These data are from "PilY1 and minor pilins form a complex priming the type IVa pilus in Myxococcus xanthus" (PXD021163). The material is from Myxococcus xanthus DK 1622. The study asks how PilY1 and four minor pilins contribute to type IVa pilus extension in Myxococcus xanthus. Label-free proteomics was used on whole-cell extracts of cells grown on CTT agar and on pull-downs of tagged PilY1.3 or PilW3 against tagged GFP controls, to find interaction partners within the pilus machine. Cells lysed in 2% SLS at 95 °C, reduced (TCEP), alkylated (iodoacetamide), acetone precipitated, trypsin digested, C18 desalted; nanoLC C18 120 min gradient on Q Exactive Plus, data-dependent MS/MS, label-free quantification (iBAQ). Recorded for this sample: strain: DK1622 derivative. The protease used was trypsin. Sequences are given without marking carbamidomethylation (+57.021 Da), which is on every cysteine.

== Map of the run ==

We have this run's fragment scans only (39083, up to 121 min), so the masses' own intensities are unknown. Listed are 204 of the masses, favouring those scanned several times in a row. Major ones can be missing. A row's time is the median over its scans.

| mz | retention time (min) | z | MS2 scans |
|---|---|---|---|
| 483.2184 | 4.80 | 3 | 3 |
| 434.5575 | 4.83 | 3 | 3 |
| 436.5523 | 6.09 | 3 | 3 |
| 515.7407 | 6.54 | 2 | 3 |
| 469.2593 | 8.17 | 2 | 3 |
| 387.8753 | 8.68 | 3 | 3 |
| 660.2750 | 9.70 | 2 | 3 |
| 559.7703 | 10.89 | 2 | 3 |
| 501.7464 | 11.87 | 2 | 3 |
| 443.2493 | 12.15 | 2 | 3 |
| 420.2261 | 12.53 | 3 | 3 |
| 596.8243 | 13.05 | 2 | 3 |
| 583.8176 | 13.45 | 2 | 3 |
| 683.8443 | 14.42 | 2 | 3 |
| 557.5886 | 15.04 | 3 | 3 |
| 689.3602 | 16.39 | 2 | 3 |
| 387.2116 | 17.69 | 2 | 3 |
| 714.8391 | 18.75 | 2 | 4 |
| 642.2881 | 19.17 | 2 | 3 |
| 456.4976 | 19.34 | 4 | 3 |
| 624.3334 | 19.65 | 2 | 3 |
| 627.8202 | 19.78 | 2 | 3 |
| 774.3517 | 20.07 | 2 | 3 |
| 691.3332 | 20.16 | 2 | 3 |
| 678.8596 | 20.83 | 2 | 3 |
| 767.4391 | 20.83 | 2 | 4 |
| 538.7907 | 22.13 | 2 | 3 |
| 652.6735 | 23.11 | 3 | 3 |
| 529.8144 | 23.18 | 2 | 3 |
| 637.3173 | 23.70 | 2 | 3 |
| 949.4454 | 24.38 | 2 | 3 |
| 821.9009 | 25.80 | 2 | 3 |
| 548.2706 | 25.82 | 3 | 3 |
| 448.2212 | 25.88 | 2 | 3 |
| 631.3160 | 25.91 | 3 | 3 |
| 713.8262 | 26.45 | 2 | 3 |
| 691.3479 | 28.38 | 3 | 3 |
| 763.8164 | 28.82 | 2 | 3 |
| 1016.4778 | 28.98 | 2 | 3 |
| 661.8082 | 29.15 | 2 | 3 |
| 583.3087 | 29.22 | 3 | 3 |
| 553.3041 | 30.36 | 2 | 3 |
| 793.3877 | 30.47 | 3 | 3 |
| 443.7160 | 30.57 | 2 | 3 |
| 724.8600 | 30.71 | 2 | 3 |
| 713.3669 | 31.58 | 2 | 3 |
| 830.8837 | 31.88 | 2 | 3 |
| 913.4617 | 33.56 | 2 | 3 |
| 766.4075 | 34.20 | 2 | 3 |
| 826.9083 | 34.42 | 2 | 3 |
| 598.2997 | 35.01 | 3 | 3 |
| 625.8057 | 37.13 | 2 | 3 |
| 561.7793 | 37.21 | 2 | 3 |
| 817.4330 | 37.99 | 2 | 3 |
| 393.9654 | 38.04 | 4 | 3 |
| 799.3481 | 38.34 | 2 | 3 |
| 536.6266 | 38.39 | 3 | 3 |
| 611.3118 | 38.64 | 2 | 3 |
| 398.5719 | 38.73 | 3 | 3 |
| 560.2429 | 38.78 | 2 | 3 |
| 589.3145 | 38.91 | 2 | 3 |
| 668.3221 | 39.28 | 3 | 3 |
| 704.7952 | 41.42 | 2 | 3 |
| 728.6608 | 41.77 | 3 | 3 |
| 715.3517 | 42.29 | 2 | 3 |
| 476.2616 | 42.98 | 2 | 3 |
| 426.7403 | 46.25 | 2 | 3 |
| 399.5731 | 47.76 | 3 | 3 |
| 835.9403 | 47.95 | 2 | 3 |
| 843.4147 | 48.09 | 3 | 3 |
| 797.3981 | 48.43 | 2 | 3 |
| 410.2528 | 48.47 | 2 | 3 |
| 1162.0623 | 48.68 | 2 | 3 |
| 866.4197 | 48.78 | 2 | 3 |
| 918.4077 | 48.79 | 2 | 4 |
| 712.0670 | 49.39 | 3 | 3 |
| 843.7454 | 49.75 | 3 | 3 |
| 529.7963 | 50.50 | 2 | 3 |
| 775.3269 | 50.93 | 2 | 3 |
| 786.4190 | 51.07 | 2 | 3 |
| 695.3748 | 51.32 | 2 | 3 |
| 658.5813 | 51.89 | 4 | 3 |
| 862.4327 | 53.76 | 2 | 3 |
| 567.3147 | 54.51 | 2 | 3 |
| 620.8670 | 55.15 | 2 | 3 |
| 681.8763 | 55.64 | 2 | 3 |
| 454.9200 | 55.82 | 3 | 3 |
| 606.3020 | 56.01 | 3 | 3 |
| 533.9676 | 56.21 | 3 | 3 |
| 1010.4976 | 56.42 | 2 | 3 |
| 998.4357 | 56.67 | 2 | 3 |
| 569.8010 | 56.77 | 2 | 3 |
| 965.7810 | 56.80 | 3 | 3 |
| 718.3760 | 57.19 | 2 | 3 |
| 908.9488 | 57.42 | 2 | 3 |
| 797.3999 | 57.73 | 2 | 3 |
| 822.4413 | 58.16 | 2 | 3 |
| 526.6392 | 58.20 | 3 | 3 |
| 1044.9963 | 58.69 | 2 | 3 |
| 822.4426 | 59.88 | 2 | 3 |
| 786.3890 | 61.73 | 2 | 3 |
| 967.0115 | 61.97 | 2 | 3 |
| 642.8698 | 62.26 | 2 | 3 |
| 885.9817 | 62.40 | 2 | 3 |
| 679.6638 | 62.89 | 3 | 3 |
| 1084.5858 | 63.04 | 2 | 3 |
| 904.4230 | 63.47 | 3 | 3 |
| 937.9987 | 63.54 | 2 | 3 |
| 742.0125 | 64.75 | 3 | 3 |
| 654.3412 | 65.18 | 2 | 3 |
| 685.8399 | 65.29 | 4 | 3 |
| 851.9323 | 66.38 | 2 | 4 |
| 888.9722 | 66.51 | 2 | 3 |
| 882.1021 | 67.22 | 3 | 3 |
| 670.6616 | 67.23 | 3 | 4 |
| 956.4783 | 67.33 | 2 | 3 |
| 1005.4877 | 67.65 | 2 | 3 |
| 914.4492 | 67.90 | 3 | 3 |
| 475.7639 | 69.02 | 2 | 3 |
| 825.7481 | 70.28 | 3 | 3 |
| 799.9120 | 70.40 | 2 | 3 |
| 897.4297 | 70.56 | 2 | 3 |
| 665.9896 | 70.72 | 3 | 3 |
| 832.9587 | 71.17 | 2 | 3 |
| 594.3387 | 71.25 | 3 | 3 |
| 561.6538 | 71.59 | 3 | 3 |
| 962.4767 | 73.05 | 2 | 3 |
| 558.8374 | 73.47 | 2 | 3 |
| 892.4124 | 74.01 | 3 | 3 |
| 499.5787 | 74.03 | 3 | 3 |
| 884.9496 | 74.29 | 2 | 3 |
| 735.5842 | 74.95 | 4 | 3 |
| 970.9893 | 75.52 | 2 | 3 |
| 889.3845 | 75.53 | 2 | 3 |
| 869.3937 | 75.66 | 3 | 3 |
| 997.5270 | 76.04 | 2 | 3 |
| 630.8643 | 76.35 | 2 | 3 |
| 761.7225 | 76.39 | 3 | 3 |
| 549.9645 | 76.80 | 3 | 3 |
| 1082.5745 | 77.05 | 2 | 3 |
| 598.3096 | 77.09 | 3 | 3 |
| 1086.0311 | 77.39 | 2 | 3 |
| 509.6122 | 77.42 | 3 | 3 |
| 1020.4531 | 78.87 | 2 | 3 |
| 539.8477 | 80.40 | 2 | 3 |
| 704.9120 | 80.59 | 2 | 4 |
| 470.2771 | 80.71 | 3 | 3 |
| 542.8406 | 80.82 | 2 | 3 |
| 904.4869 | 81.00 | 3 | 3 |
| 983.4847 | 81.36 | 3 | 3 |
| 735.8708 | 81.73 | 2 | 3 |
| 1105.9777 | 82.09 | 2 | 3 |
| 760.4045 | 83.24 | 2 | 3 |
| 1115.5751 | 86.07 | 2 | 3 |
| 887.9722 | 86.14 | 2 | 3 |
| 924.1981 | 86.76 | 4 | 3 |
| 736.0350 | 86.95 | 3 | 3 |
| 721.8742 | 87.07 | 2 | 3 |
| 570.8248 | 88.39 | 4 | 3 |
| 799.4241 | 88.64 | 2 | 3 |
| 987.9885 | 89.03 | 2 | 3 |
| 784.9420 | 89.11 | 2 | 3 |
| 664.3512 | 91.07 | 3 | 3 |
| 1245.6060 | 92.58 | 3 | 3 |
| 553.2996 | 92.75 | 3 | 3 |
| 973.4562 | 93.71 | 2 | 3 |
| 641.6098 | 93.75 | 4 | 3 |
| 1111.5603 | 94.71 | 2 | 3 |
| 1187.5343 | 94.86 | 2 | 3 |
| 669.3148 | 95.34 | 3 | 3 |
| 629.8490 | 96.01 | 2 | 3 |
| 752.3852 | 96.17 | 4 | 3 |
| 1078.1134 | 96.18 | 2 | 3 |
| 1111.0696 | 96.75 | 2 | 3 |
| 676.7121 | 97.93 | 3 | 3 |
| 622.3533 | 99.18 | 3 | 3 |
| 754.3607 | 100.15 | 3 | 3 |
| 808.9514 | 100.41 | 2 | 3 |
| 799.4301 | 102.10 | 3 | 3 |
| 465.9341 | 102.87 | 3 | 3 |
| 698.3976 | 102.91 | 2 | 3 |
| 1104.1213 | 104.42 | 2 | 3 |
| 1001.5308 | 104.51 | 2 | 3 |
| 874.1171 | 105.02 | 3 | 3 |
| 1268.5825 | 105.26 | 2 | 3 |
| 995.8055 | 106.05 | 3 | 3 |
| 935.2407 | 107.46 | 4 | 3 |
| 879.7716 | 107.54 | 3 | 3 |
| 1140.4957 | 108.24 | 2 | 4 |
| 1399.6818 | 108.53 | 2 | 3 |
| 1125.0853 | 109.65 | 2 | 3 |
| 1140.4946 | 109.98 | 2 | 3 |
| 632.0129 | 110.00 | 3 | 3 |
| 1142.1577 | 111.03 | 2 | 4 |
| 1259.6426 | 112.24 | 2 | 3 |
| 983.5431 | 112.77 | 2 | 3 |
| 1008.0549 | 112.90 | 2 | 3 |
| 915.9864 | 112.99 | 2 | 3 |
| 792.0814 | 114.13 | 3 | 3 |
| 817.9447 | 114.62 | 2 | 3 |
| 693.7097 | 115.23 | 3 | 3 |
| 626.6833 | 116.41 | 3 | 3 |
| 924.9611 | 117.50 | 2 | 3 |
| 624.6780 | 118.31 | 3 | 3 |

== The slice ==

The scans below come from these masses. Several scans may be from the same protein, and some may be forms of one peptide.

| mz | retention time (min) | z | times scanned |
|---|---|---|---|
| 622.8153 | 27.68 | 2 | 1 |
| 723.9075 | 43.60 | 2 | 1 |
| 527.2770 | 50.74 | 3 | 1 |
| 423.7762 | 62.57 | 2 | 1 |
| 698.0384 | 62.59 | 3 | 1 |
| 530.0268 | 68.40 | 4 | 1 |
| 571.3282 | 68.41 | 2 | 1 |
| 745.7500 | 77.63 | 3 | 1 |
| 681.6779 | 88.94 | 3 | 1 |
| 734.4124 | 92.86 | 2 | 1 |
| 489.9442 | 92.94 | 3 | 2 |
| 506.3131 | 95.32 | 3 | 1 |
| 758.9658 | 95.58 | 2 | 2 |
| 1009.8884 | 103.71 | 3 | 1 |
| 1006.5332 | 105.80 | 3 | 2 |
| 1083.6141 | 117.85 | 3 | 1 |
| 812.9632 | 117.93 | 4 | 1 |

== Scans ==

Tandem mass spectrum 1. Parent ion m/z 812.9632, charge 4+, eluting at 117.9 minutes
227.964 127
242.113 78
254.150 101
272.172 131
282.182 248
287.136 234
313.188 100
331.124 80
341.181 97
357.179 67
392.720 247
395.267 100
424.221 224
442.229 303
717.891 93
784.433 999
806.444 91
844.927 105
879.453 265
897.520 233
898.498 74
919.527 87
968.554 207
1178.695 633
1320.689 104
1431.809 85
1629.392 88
Fragment assignments: 242.113 is int(SGP), 254.150 is int(PGV), 282.182 is int(PLA), 287.136 is int(ASQ), 313.188 is a4, 331.124 is int(SQD), 341.181 is b4, 357.179 is int(QDL), 392.720 is y7++, 395.267 is int(PLAL), 424.221 is b5-H2O, 442.229 is b5, 784.433 is y7, 806.444 is b9, 897.520 is y8, 919.527 is b10, 968.554 is y9, 1178.695 is y11, 1320.689 is b14
Potential peptides: {"VSGPTPPGLLASQDLVVVSPGVPLALPEIQAAR": "90%"}
Protein: UDP-N-acetylmuramoylalanine--D-glutamate ligase (murD, Q1D0S8)

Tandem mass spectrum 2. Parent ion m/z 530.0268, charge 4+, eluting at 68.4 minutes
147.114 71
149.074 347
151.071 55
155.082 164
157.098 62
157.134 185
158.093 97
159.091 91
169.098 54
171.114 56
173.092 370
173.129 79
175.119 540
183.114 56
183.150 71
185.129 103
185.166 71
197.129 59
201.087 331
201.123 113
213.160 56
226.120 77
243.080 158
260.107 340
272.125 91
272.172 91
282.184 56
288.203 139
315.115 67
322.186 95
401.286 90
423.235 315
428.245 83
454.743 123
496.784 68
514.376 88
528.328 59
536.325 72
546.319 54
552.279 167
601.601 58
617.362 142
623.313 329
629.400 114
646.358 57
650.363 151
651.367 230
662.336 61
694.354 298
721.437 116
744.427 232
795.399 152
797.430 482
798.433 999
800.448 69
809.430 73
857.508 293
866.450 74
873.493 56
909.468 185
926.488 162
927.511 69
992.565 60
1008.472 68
Fragment assignments: 158.093 is y1-NH3, 175.119 is y1, 272.125 is int(VDG), 322.186 is y2, 423.235 is y3, 496.784 is b10++, 546.319 is b11++, 552.279 is y4, 623.313 is y5, 694.354 is y6, 721.437 is b7, 795.399 is y7, 866.450 is y8, 992.565 is b10, 1008.472 is y9-H2O
Potential peptides: {"KHGVLSVVDGVCATAAETFR": "99%"}
Protein: Aminotransferase, class V (MXAN_0256, Q1DFN6)
Likely co-fragmented peptide: AELDDILLR [z=2] - 201.087 is b2, 288.203 is y2, 401.286 is y3, 514.376 is y4, 629.400 is y5, 744.427 is y6, 857.508 is y7

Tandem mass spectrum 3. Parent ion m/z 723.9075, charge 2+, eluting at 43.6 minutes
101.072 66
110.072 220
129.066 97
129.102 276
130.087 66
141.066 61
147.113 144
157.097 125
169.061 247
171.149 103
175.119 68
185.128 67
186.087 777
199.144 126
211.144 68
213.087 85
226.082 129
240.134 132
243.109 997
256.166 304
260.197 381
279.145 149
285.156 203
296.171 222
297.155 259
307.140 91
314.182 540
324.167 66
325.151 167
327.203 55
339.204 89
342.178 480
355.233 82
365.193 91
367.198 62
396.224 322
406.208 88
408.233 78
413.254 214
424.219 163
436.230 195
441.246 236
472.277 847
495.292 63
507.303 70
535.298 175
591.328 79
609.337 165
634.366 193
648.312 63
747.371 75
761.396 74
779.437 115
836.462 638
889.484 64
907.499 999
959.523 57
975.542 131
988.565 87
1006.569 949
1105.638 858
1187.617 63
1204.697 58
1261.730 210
Fragment assignments: 101.072 is immonium Q, 110.072 is immonium H, 129.066 is int(AG), 129.102 is y1-H2O, 130.087 is y1-NH3, 147.113 is y1, 157.097 is int(GV), 169.061 is b2-NH3, 171.149 is int(VV-CO), 186.087 is b2, 199.144 is int(VV), 213.087 is int(PD), 226.082 is b3-NH3, 243.109 is b3, 256.166 is int(GVV), 260.197 is y2, 285.156 is int(QGV), 314.182 is a4, 324.167 is b4-H2O, 325.151 is b4-NH3, 327.203 is int(VVAG), 342.178 is b4, 355.233 is int(GVVV), 365.193 is int(GGLH), 413.254 is a5, 424.219 is b5-NH3, 441.246 is b5, 472.277 is y4, 591.328 is y5-H2O, 609.337 is y5, 779.437 is y7, 836.462 is y8, 889.484 is y9-H2O, 907.499 is y9, 975.542 is b11, 988.565 is y10-H2O, 1006.569 is y10, 1105.638 is y11, 1187.617 is b13, 1204.697 is y12, 1261.730 is y13
Potential peptides: {"GQGVVVAGGLHPDLK": "99%"}
Protein: Aminotransferase, class V (MXAN_0256, Q1DFN6)

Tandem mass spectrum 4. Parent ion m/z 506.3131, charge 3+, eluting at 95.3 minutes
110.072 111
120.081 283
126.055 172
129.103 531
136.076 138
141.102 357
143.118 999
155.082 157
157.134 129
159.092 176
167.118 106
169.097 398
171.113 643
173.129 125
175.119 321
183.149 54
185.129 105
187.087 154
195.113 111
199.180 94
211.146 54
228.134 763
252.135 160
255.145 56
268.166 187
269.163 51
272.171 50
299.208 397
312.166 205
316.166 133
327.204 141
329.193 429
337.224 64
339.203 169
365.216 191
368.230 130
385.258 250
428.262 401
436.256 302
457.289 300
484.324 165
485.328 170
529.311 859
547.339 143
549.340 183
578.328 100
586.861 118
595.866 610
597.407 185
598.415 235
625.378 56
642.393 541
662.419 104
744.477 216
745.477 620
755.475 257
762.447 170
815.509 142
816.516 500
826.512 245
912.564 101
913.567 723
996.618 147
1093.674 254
Fragment assignments: 143.118 is a2, 155.082 is int(PG), 157.134 is int(LA-CO), 167.118 is int(PP-CO), 171.113 is b2, 175.119 is y1, 185.129 is int(LA), 195.113 is int(PP), 228.134 is b3, 252.135 is int(PPG), 255.145 is y2-NH3, 268.166 is int(PGL), 272.171 is y2, 299.208 is a4, 312.166 is y3-NH3, 327.204 is b4, 329.193 is y3, 339.203 is int(PGLA), 365.216 is int(PPGL), 428.262 is y4, 436.256 is int(PPGLA), 529.311 is y5, 547.339 is y11++, 549.340 is int(PPGLAL), 578.328 is b7, 586.861 is y12-H2O++, 595.866 is y12++, 642.393 is y6, 755.475 is y7, 762.447 is b9, 826.512 is y8, 996.618 is y10, 1093.674 is y11
Potential peptides: {"AVGVPPGLALLTVGPR": "99%"}
Protein: Aminotransferase, class V (MXAN_0256, Q1DFN6)

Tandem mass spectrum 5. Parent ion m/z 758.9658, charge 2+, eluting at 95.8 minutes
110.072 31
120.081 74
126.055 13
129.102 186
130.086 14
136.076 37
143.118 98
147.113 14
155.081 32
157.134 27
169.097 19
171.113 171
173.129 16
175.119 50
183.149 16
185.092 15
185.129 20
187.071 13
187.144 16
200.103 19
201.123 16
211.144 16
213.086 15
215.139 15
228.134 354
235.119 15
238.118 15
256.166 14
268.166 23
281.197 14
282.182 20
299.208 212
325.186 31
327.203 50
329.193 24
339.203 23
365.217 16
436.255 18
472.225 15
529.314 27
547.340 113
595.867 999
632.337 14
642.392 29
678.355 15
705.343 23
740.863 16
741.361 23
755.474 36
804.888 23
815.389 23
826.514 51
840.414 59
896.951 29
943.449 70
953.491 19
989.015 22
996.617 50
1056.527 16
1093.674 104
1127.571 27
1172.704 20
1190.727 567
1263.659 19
Same neutral mass as scan 4, in a different charge state. Recurring here: that scan's y5, y6, y7, y8, y10, y11, y11++ and y12++.
Fragment assignments: 143.118 is a2, 155.081 is int(PG), 157.134 is int(LA-CO), 171.113 is b2, 173.129 is int(TV-CO), 175.119 is y1, 185.129 is int(LA), 187.144 is int(LT-CO), 201.123 is int(TV), 215.139 is int(LT), 228.134 is b3, 256.166 is int(VGV), 268.166 is int(PGL), 299.208 is a4, 327.203 is b4, 329.193 is y3, 339.203 is int(PGLA), 365.217 is int(PPGL), 436.255 is int(PPGLA), 529.314 is y5, 547.340 is y11++, 595.867 is y12++, 642.392 is y6, 755.474 is y7, 826.514 is y8, 996.617 is y10, 1093.674 is y11, 1190.727 is y12
Potential peptides: {"AVGVPPGLALLTVGPR": "99%"}
Protein: Aminotransferase, class V (MXAN_0256, Q1DFN6)

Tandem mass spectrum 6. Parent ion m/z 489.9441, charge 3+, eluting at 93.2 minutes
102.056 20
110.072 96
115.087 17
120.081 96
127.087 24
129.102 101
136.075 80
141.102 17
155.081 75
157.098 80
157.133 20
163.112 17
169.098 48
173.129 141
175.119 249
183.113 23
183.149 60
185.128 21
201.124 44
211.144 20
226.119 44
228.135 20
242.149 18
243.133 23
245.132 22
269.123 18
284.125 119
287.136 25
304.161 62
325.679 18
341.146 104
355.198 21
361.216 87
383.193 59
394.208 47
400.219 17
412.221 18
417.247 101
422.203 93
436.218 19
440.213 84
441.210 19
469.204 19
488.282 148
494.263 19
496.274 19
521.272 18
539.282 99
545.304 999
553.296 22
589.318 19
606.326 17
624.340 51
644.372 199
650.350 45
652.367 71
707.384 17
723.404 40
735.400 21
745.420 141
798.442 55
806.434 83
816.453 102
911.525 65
Fragment assignments: 102.056 is immonium E, 127.087 is int(GP-CO), 129.102 is a2, 141.102 is int(PA-CO), 155.081 is int(GP), 157.098 is b2, 157.133 is int(LA-CO), 169.098 is int(PA), 173.129 is int(TV-CO), 175.119 is y1, 183.113 is int(TV-H2O), 185.128 is int(LA), 201.124 is int(TV), 226.119 is int(GPA), 228.135 is int(VGA), 242.149 is int(GAL), 243.133 is int(LE), 284.125 is int(PAD), 287.136 is y2-NH3, 304.161 is y2, 341.146 is int(GPAD), 383.193 is int(PADV), 400.219 is y3-NH3, 412.221 is a5, 417.247 is y3, 422.203 is b5-H2O, 440.213 is b5, 488.282 is y4, 496.274 is int(PADVL), 521.272 is b6-H2O, 539.282 is b6, 545.304 is y5, 644.372 is y6, 652.367 is b7, 723.404 is b8, 745.420 is y7, 798.442 is y8-H2O, 806.434 is b9-H2O, 816.453 is y8, 911.525 is y9-H2O
Potential peptides: {"VGPADVLATVGALER": "99%"}
Protein: Aminotransferase, class V (MXAN_0256, Q1DFN6)

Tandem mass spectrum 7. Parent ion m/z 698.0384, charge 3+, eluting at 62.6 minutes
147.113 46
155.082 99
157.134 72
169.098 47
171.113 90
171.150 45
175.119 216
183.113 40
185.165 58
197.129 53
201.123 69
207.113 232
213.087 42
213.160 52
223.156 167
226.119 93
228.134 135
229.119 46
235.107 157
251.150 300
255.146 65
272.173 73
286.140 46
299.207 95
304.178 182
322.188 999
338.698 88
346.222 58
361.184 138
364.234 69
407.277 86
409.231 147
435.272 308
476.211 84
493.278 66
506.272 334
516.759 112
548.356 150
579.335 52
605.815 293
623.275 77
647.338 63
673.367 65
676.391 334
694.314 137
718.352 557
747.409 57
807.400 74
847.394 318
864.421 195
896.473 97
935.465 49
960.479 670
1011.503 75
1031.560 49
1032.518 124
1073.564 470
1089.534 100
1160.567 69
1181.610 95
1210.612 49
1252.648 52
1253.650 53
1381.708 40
Fragment assignments: 171.113 is b2, 175.119 is y1, 228.134 is b3, 338.698 is y6++, 409.231 is y3, 579.335 is y5, 676.391 is y6, 896.473 is y8, 1011.503 is y9, 1181.610 is y11, 1252.648 is y12, 1253.650 is b15
Potential peptides: {"LGGVASGAVQAGLDGYPGLPHR": "98%"}
Protein: UDP-N-acetylmuramoylalanine--D-glutamate ligase (murD, Q1D0S8)
Likely co-fragmented peptide: ALHLLEPDFSPR [z=2] - 272.173 is y2, 322.188 is b3, 435.272 is b4, 506.272 is y4, 548.356 is b5, 718.352 is y6, 847.394 is y7, 960.479 is y8, 1073.564 is y9

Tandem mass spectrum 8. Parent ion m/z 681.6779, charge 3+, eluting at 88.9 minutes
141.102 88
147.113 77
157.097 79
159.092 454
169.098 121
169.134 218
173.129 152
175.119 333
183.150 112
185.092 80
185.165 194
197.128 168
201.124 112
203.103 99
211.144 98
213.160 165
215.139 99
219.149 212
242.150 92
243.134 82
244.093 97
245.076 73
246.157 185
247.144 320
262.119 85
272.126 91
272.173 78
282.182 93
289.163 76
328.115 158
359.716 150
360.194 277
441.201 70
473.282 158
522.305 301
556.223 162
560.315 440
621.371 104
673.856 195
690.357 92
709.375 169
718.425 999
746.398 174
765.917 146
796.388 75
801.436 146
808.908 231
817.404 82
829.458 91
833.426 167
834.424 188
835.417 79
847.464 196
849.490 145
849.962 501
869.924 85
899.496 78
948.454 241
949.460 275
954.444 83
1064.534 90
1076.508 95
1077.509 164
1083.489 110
Fragment assignments: 175.119 is y1, 185.165 is a2, 213.160 is b2, 246.157 is y2, 328.115 is int(DPD), 359.716 is y6++, 360.194 is int(PVY), 441.201 is int(PDDL), 522.305 is y4, 556.223 is int(PDDLD), 621.371 is y5, 718.425 is y6, 829.458 is y7-H2O, 847.464 is y7, 954.444 is b9, 1083.489 is b10
Potential peptides: {"VLADPDDLDELEPVYLAR": "90%"}
Protein: Uncharacterized protein stkORF673 (stkORF673, P96552)
Likely co-fragmented peptide: TTSTTVGGFLQDSWSIANR [z=3] - 203.103 is b2, 289.163 is y2, 473.282 is y4, 560.315 is y5, 746.398 is y6, 833.426 is y7, 948.454 is y8, 1076.508 is y9

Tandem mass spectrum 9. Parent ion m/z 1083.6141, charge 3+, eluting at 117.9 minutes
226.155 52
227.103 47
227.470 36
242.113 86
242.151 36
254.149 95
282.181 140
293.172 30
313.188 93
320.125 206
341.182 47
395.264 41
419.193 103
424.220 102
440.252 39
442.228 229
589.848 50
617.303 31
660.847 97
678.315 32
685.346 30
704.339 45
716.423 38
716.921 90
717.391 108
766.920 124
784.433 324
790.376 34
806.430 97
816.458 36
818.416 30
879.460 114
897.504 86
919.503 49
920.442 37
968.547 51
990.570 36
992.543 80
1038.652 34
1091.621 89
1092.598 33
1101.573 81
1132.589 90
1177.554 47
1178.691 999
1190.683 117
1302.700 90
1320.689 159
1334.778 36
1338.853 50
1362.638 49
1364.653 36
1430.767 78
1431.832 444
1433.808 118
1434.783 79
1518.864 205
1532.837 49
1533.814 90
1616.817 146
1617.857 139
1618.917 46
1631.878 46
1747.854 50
Same neutral mass as scan 1, in a different charge state and at about the same time. Shared peaks include scan 1's b4, b5, b9, b14, y7, y8, y9 and y11.
Fragment assignments: 227.103 is int(PE), 242.113 is int(SGP), 242.151 is int(IQ), 254.149 is int(PGV), 282.181 is int(PLA), 313.188 is a4, 341.182 is b4, 395.264 is int(PLAL), 424.220 is b5-H2O, 440.252 is y8-H2O++, 442.228 is b5, 589.848 is y11++, 716.423 is y14++, 784.433 is y7, 806.430 is b9, 897.504 is y8, 968.547 is y9, 990.570 is b11, 1178.691 is y11, 1320.689 is b14, 1334.778 is y13, 1431.832 is y14, 1518.864 is y15, 1532.837 is b16, 1631.878 is b17
Potential peptides: {"VSGPTPPGLLASQDLVVVSPGVPLALPEIQAAR": "90%"}
Protein: UDP-N-acetylmuramoylalanine--D-glutamate ligase (murD, Q1D0S8)

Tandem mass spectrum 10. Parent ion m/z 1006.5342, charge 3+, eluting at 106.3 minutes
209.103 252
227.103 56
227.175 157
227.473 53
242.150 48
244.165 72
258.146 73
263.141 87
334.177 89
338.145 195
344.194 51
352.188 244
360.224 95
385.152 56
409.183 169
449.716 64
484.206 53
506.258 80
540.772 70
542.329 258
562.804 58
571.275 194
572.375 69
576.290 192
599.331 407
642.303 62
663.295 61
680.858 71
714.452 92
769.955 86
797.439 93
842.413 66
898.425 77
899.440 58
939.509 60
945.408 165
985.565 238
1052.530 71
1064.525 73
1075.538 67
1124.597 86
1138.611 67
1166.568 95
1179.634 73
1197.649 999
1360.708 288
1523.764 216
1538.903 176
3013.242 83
Fragment assignments: 227.175 is b2, 242.150 is int(AVA), 258.146 is int(SAV), 263.141 is int(VY), 334.177 is int(AVY), 360.224 is y4, 484.206 is int(PDGVD), 571.275 is int(PTSDAV), 572.375 is y6, 599.331 is y13++, 680.858 is y14++, 714.452 is y8, 797.439 is b8, 939.509 is b10, 985.565 is y11, 1124.597 is b12, 1179.634 is y13-H2O, 1197.649 is y13, 1360.708 is y14, 1523.764 is y15
Potential peptides: {"LLPTSDAVAANALSAVYYPDGVDAALVGGVK": "90%"}
Protein: Aminotransferase, class V (MXAN_0256, Q1DFN6)

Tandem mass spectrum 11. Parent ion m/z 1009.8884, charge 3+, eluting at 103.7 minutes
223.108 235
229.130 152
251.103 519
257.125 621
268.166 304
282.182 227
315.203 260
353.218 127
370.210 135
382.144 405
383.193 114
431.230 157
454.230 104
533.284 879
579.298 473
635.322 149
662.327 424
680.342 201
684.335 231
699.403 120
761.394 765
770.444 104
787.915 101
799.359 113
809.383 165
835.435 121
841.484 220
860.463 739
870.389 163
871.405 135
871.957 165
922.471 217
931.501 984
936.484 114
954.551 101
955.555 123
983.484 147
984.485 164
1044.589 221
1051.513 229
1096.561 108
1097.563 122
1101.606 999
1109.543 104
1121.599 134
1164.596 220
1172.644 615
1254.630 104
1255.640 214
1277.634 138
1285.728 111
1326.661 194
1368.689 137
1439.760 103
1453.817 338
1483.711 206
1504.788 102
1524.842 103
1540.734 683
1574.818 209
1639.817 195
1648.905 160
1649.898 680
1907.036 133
Fragment assignments: 268.166 is b3, 282.182 is int(PAL), 353.218 is int(APAL), 383.193 is int(PVAD), 431.230 is b4, 454.230 is int(PVADA), 533.284 is y5, 635.322 is b6, 662.327 is y6, 761.394 is y7, 787.915 is b16++, 835.435 is b8, 860.463 is y8, 871.957 is b18++, 931.501 is y9, 936.484 is b9, 1044.589 is y10, 1101.606 is y11, 1121.599 is b11, 1172.644 is y12, 1285.728 is y13, 1453.817 is y15, 1524.842 is y16, 1574.818 is b16, 1907.036 is y20
Potential peptides: {"APVYGFSLTGKPVADAPALAGLAVVEPGGFR": "90%"}
Protein: UDP-N-acetylmuramoylalanine--D-glutamate ligase (murD, Q1D0S8)

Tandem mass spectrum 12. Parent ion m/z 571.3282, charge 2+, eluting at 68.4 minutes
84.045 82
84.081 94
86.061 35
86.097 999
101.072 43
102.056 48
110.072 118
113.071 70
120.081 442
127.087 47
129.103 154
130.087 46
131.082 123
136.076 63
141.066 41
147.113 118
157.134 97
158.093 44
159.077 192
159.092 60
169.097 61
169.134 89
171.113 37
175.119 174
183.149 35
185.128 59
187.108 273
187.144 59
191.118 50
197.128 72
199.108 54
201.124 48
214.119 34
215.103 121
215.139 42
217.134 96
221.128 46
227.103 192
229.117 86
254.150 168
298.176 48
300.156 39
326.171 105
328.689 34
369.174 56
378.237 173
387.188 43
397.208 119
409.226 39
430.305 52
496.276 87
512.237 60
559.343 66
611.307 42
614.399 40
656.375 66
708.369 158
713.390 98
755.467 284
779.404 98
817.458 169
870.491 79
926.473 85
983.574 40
Fragment assignments: 84.045 is immonium E-H2O, 84.081 is immonium K-NH3, 86.097 is immonium L/I, 102.056 is immonium E, 129.103 is y1-H2O, 130.087 is y1-NH3, 131.082 is a2, 141.066 is b2-H2O, 147.113 is y1, 159.077 is b2, 254.150 is b3-H2O, 300.156 is int(VEA), 326.171 is int(LDP), 369.174 is b4-H2O, 378.237 is y7++, 387.188 is b4, 397.208 is int(PVEA), 430.305 is y4, 496.276 is int(PVEAV), 559.343 is y5, 755.467 is y7, 870.491 is y8, 983.574 is y9
Potential peptides: {"GTLDPVEAVLK": "99%"}
Protein: Uncharacterized protein stkORF673 (stkORF673, P96552)

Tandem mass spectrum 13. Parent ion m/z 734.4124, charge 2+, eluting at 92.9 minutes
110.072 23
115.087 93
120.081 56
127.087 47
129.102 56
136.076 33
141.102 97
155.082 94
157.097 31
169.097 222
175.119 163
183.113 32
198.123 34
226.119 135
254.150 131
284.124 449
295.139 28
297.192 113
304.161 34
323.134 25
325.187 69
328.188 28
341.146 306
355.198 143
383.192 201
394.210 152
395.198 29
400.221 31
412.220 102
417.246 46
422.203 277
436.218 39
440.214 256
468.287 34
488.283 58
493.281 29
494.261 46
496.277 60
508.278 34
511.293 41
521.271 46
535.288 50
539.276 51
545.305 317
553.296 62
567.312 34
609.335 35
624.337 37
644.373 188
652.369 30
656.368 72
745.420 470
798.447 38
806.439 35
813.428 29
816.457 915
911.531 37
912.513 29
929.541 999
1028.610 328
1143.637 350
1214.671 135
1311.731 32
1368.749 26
The same neutral mass as scan 6, in a different charge state and at about the same time. The peaks in common include scan 6's y1, y2, y3, y4, y5, y6, y7 and y8.
Fragment assignments: 127.087 is int(GP-CO), 129.102 is a2, 141.102 is int(PA-CO), 155.082 is int(GP), 157.097 is b2, 169.097 is int(PA), 175.119 is y1, 226.119 is int(GPA), 254.150 is b3, 284.124 is int(PAD), 297.192 is a4, 304.161 is y2, 325.187 is b4, 328.188 is int(DVL), 341.146 is int(GPAD), 383.192 is int(PADV), 400.221 is y3-NH3, 412.220 is a5, 417.246 is y3, 422.203 is b5-H2O, 440.214 is b5, 488.283 is y4, 496.277 is int(PADVL), 521.271 is b6-H2O, 545.305 is y5, 567.312 is int(PADVLA), 644.373 is y6, 652.369 is b7, 656.368 is y13++, 745.420 is y7, 798.447 is y8-H2O, 806.439 is b9-H2O, 816.457 is y8, 911.531 is y9-H2O, 912.513 is y9-NH3, 929.541 is y9, 1028.610 is y10, 1143.637 is y11, 1214.671 is y12, 1311.731 is y13, 1368.749 is y14
Potential peptides: {"VGPADVLATVGALER": "99%"}
Protein: Aminotransferase, class V (MXAN_0256, Q1DFN6)

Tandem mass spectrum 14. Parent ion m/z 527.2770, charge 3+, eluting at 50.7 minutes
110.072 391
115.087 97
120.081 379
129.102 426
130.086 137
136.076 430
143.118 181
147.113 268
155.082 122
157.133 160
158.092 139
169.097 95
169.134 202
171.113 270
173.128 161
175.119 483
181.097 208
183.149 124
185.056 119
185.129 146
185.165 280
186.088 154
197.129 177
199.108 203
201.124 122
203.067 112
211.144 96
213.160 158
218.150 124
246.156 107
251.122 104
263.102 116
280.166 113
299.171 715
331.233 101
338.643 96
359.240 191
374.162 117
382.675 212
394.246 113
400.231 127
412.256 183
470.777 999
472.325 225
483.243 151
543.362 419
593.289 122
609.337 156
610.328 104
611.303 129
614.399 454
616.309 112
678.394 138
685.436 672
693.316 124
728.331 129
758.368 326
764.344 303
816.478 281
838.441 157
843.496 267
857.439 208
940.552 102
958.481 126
Fragment assignments: 110.072 is immonium H, 158.092 is y1-NH3, 175.119 is y1, 246.156 is y2, 338.643 is b7-NH3++, 359.240 is y3, 374.162 is b8-NH3++, 382.675 is b8++, 400.231 is y8-NH3++, 472.325 is y4, 543.362 is y5, 614.399 is y6, 685.436 is y7, 764.344 is b8, 816.478 is y8
Potential peptides: {"GAHNAQNAMAAALLAR": "99%"}
Protein: UDP-N-acetylmuramoylalanine--D-glutamate ligase (murD, Q1D0S8)

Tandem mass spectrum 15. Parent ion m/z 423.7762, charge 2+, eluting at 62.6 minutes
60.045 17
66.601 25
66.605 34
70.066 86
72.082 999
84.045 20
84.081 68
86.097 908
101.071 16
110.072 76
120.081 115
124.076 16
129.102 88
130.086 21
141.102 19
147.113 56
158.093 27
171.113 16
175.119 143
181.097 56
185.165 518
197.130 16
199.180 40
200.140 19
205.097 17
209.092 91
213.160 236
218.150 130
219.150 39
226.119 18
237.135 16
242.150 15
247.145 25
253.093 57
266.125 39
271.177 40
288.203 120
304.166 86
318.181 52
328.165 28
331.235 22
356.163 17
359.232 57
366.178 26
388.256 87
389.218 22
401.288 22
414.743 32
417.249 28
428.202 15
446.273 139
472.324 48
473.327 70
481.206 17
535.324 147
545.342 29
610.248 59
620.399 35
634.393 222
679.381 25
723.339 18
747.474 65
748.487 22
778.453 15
Fragment assignments: 72.082 is immonium V, 84.081 is immonium K-NH3, 86.097 is immonium L/I, 120.081 is immonium F, 129.102 is y1-H2O, 130.086 is y1-NH3, 147.113 is y1, 171.113 is int(GL), 185.165 is a2, 200.140 is y2-H2O, 205.097 is int(FG), 213.160 is b2, 218.150 is y2, 219.150 is int(VF-CO), 242.150 is int(GLA), 247.145 is int(VF), 304.166 is int(VFG), 318.181 is int(FGL), 331.235 is y3, 388.256 is y4, 389.218 is int(FGLA), 417.249 is int(LVFG), 535.324 is y5, 634.393 is y6, 747.474 is y7
Potential peptides: {"VLVFGLAK": "99%"}
Protein: UDP-N-acetylmuramoylalanine--D-glutamate ligase (murD, Q1D0S8)
Likely co-fragmented peptide: DHIDELVSALR [z=3] - 175.119 is y1, 253.093 is b2, 288.203 is y2, 366.178 is b3, 446.273 is y4, 481.206 is b4, 545.342 is y5, 610.248 is b5

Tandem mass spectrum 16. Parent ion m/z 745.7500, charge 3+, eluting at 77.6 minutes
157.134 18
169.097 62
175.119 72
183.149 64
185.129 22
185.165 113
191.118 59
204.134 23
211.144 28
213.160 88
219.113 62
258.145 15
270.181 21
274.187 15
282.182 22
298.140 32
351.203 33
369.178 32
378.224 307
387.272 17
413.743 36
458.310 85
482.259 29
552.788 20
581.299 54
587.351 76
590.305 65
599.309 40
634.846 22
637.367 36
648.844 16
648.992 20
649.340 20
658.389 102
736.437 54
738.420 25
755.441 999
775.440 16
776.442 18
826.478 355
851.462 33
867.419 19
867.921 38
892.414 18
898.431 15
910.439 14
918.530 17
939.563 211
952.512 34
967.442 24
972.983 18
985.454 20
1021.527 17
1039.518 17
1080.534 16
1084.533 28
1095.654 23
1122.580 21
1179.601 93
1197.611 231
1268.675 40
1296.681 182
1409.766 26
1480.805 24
Fragment assignments: 157.134 is int(LA-CO), 169.097 is int(AP), 175.119 is y1, 185.129 is int(LA), 185.165 is a2, 213.160 is b2, 258.145 is int(TGV), 270.181 is int(GVL), 274.187 is y2, 282.182 is b3-H2O, 298.140 is int(PAE), 369.178 is int(APAE), 378.224 is y7++, 387.272 is y3, 413.743 is y8++, 458.310 is y4, 482.259 is int(PAEAL), 587.351 is y5, 590.305 is b12-H2O++, 599.309 is b12++, 637.367 is b6, 648.844 is b13++, 649.340 is b13++ isotope, 658.389 is y6, 736.437 is b7, 738.420 is y7-NH3, 755.441 is y7, 826.478 is y8, 851.462 is b8, 939.563 is y9, 952.512 is b9, 1021.527 is b10-H2O, 1095.654 is y11, 1122.580 is b11-H2O, 1179.601 is b12-H2O, 1197.611 is b12, 1296.681 is b13, 1409.766 is b14, 1480.805 is b15
Potential peptides: {"VLSVTHVDTSTGVLAPAEALVR": "99%"}
Protein: Aminotransferase, class V (MXAN_0256, Q1DFN6)

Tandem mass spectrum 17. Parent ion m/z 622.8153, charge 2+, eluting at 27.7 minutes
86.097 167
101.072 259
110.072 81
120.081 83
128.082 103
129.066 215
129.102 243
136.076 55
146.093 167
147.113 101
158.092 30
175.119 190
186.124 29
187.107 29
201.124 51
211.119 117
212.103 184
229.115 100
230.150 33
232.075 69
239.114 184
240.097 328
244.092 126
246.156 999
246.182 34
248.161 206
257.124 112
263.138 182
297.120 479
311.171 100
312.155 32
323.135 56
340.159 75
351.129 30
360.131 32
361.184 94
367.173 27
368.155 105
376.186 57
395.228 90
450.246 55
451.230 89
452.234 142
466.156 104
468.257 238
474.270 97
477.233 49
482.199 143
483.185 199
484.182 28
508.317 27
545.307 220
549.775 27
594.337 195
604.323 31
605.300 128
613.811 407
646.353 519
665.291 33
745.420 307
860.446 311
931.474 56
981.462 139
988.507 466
Fragment assignments: 86.097 is immonium L/I, 101.072 is a1, 129.066 is int(GA), 158.092 is y1-NH3, 175.119 is y1, 201.124 is int(VT), 239.114 is b2-H2O, 240.097 is b2-NH3, 244.092 is int(GAD), 246.156 is y2, 257.124 is b2, 297.120 is b3-NH3, 361.184 is y3, 367.173 is b4-H2O, 368.155 is b4-NH3, 474.270 is y4, 482.199 is b5-H2O, 483.185 is b5-NH3, 545.307 is y5, 549.775 is y11-H2O++, 613.811 is p-H2O++, 646.353 is y6, 745.420 is y7, 860.446 is y8, 931.474 is y9, 981.462 is b10-H2O, 988.507 is y10
Potential peptides: {"QQGADVTALDAR": "99%"}
Protein: UDP-N-acetylmuramoylalanine--D-glutamate ligase (murD, Q1D0S8)

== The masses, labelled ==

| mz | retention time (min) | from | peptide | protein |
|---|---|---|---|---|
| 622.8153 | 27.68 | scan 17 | QQGADVTALDAR | murD |
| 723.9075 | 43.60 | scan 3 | GQGVVVAGGLHPDLK | Aminotransferase, class V (Q1DFN6) |
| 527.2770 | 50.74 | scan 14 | GAHNAQNAMAAALLAR | murD |
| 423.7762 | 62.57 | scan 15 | VLVFGLAK | murD |
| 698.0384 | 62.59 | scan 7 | LGGVASGAVQAGLDGYPGLPHR | murD |
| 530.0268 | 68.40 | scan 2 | KHGVLSVVDGVCATAAETFR | Aminotransferase, class V (Q1DFN6) |
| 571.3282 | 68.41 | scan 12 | GTLDPVEAVLK | stkORF673 |
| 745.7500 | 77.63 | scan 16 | VLSVTHVDTSTGVLAPAEALVR | Aminotransferase, class V (Q1DFN6) |
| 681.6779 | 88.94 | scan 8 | VLADPDDLDELEPVYLAR | stkORF673 |
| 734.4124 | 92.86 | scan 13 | VGPADVLATVGALER | Aminotransferase, class V (Q1DFN6) |
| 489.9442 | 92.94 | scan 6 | VGPADVLATVGALER | Aminotransferase, class V (Q1DFN6) |
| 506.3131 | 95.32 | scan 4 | AVGVPPGLALLTVGPR | Aminotransferase, class V (Q1DFN6) |
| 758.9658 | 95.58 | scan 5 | AVGVPPGLALLTVGPR | Aminotransferase, class V (Q1DFN6) |
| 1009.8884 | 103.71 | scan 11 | APVYGFSLTGKPVADAPALAGLAVVEPGGFR | murD |
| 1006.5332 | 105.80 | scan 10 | LLPTSDAVAANALSAVYYPDGVDAALVGGVK | Aminotransferase, class V (Q1DFN6) |
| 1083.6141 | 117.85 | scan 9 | VSGPTPPGLLASQDLVVVSPGVPLALPEIQAAR | murD |
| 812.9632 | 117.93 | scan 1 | VSGPTPPGLLASQDLVVVSPGVPLALPEIQAAR | murD |

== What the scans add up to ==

- Scans 1, 7, 9, 11, 14, 15 and 17: 6 peptides of UDP-N-acetylmuramoylalanine--D-glutamate ligase (murD, Q1D0S8). These scans cover residues 10-17, 28-39, 59-91, 237-267 and 284-321 of its 455 residues.
- Scans 2, 3, 4, 5, 6, 10, 13 and 16: 6 peptides of Aminotransferase, class V (MXAN_0256, Q1DFN6). These scans cover residues 130-151, 155-174, 190-205, 290-335 and 347-361 of its 386 residues.
- Scans 8 and 12: 2 peptides of Uncharacterized protein stkORF673 (stkORF673, P96552). These scans cover residues 597-614 and 626-636 of its 673 residues.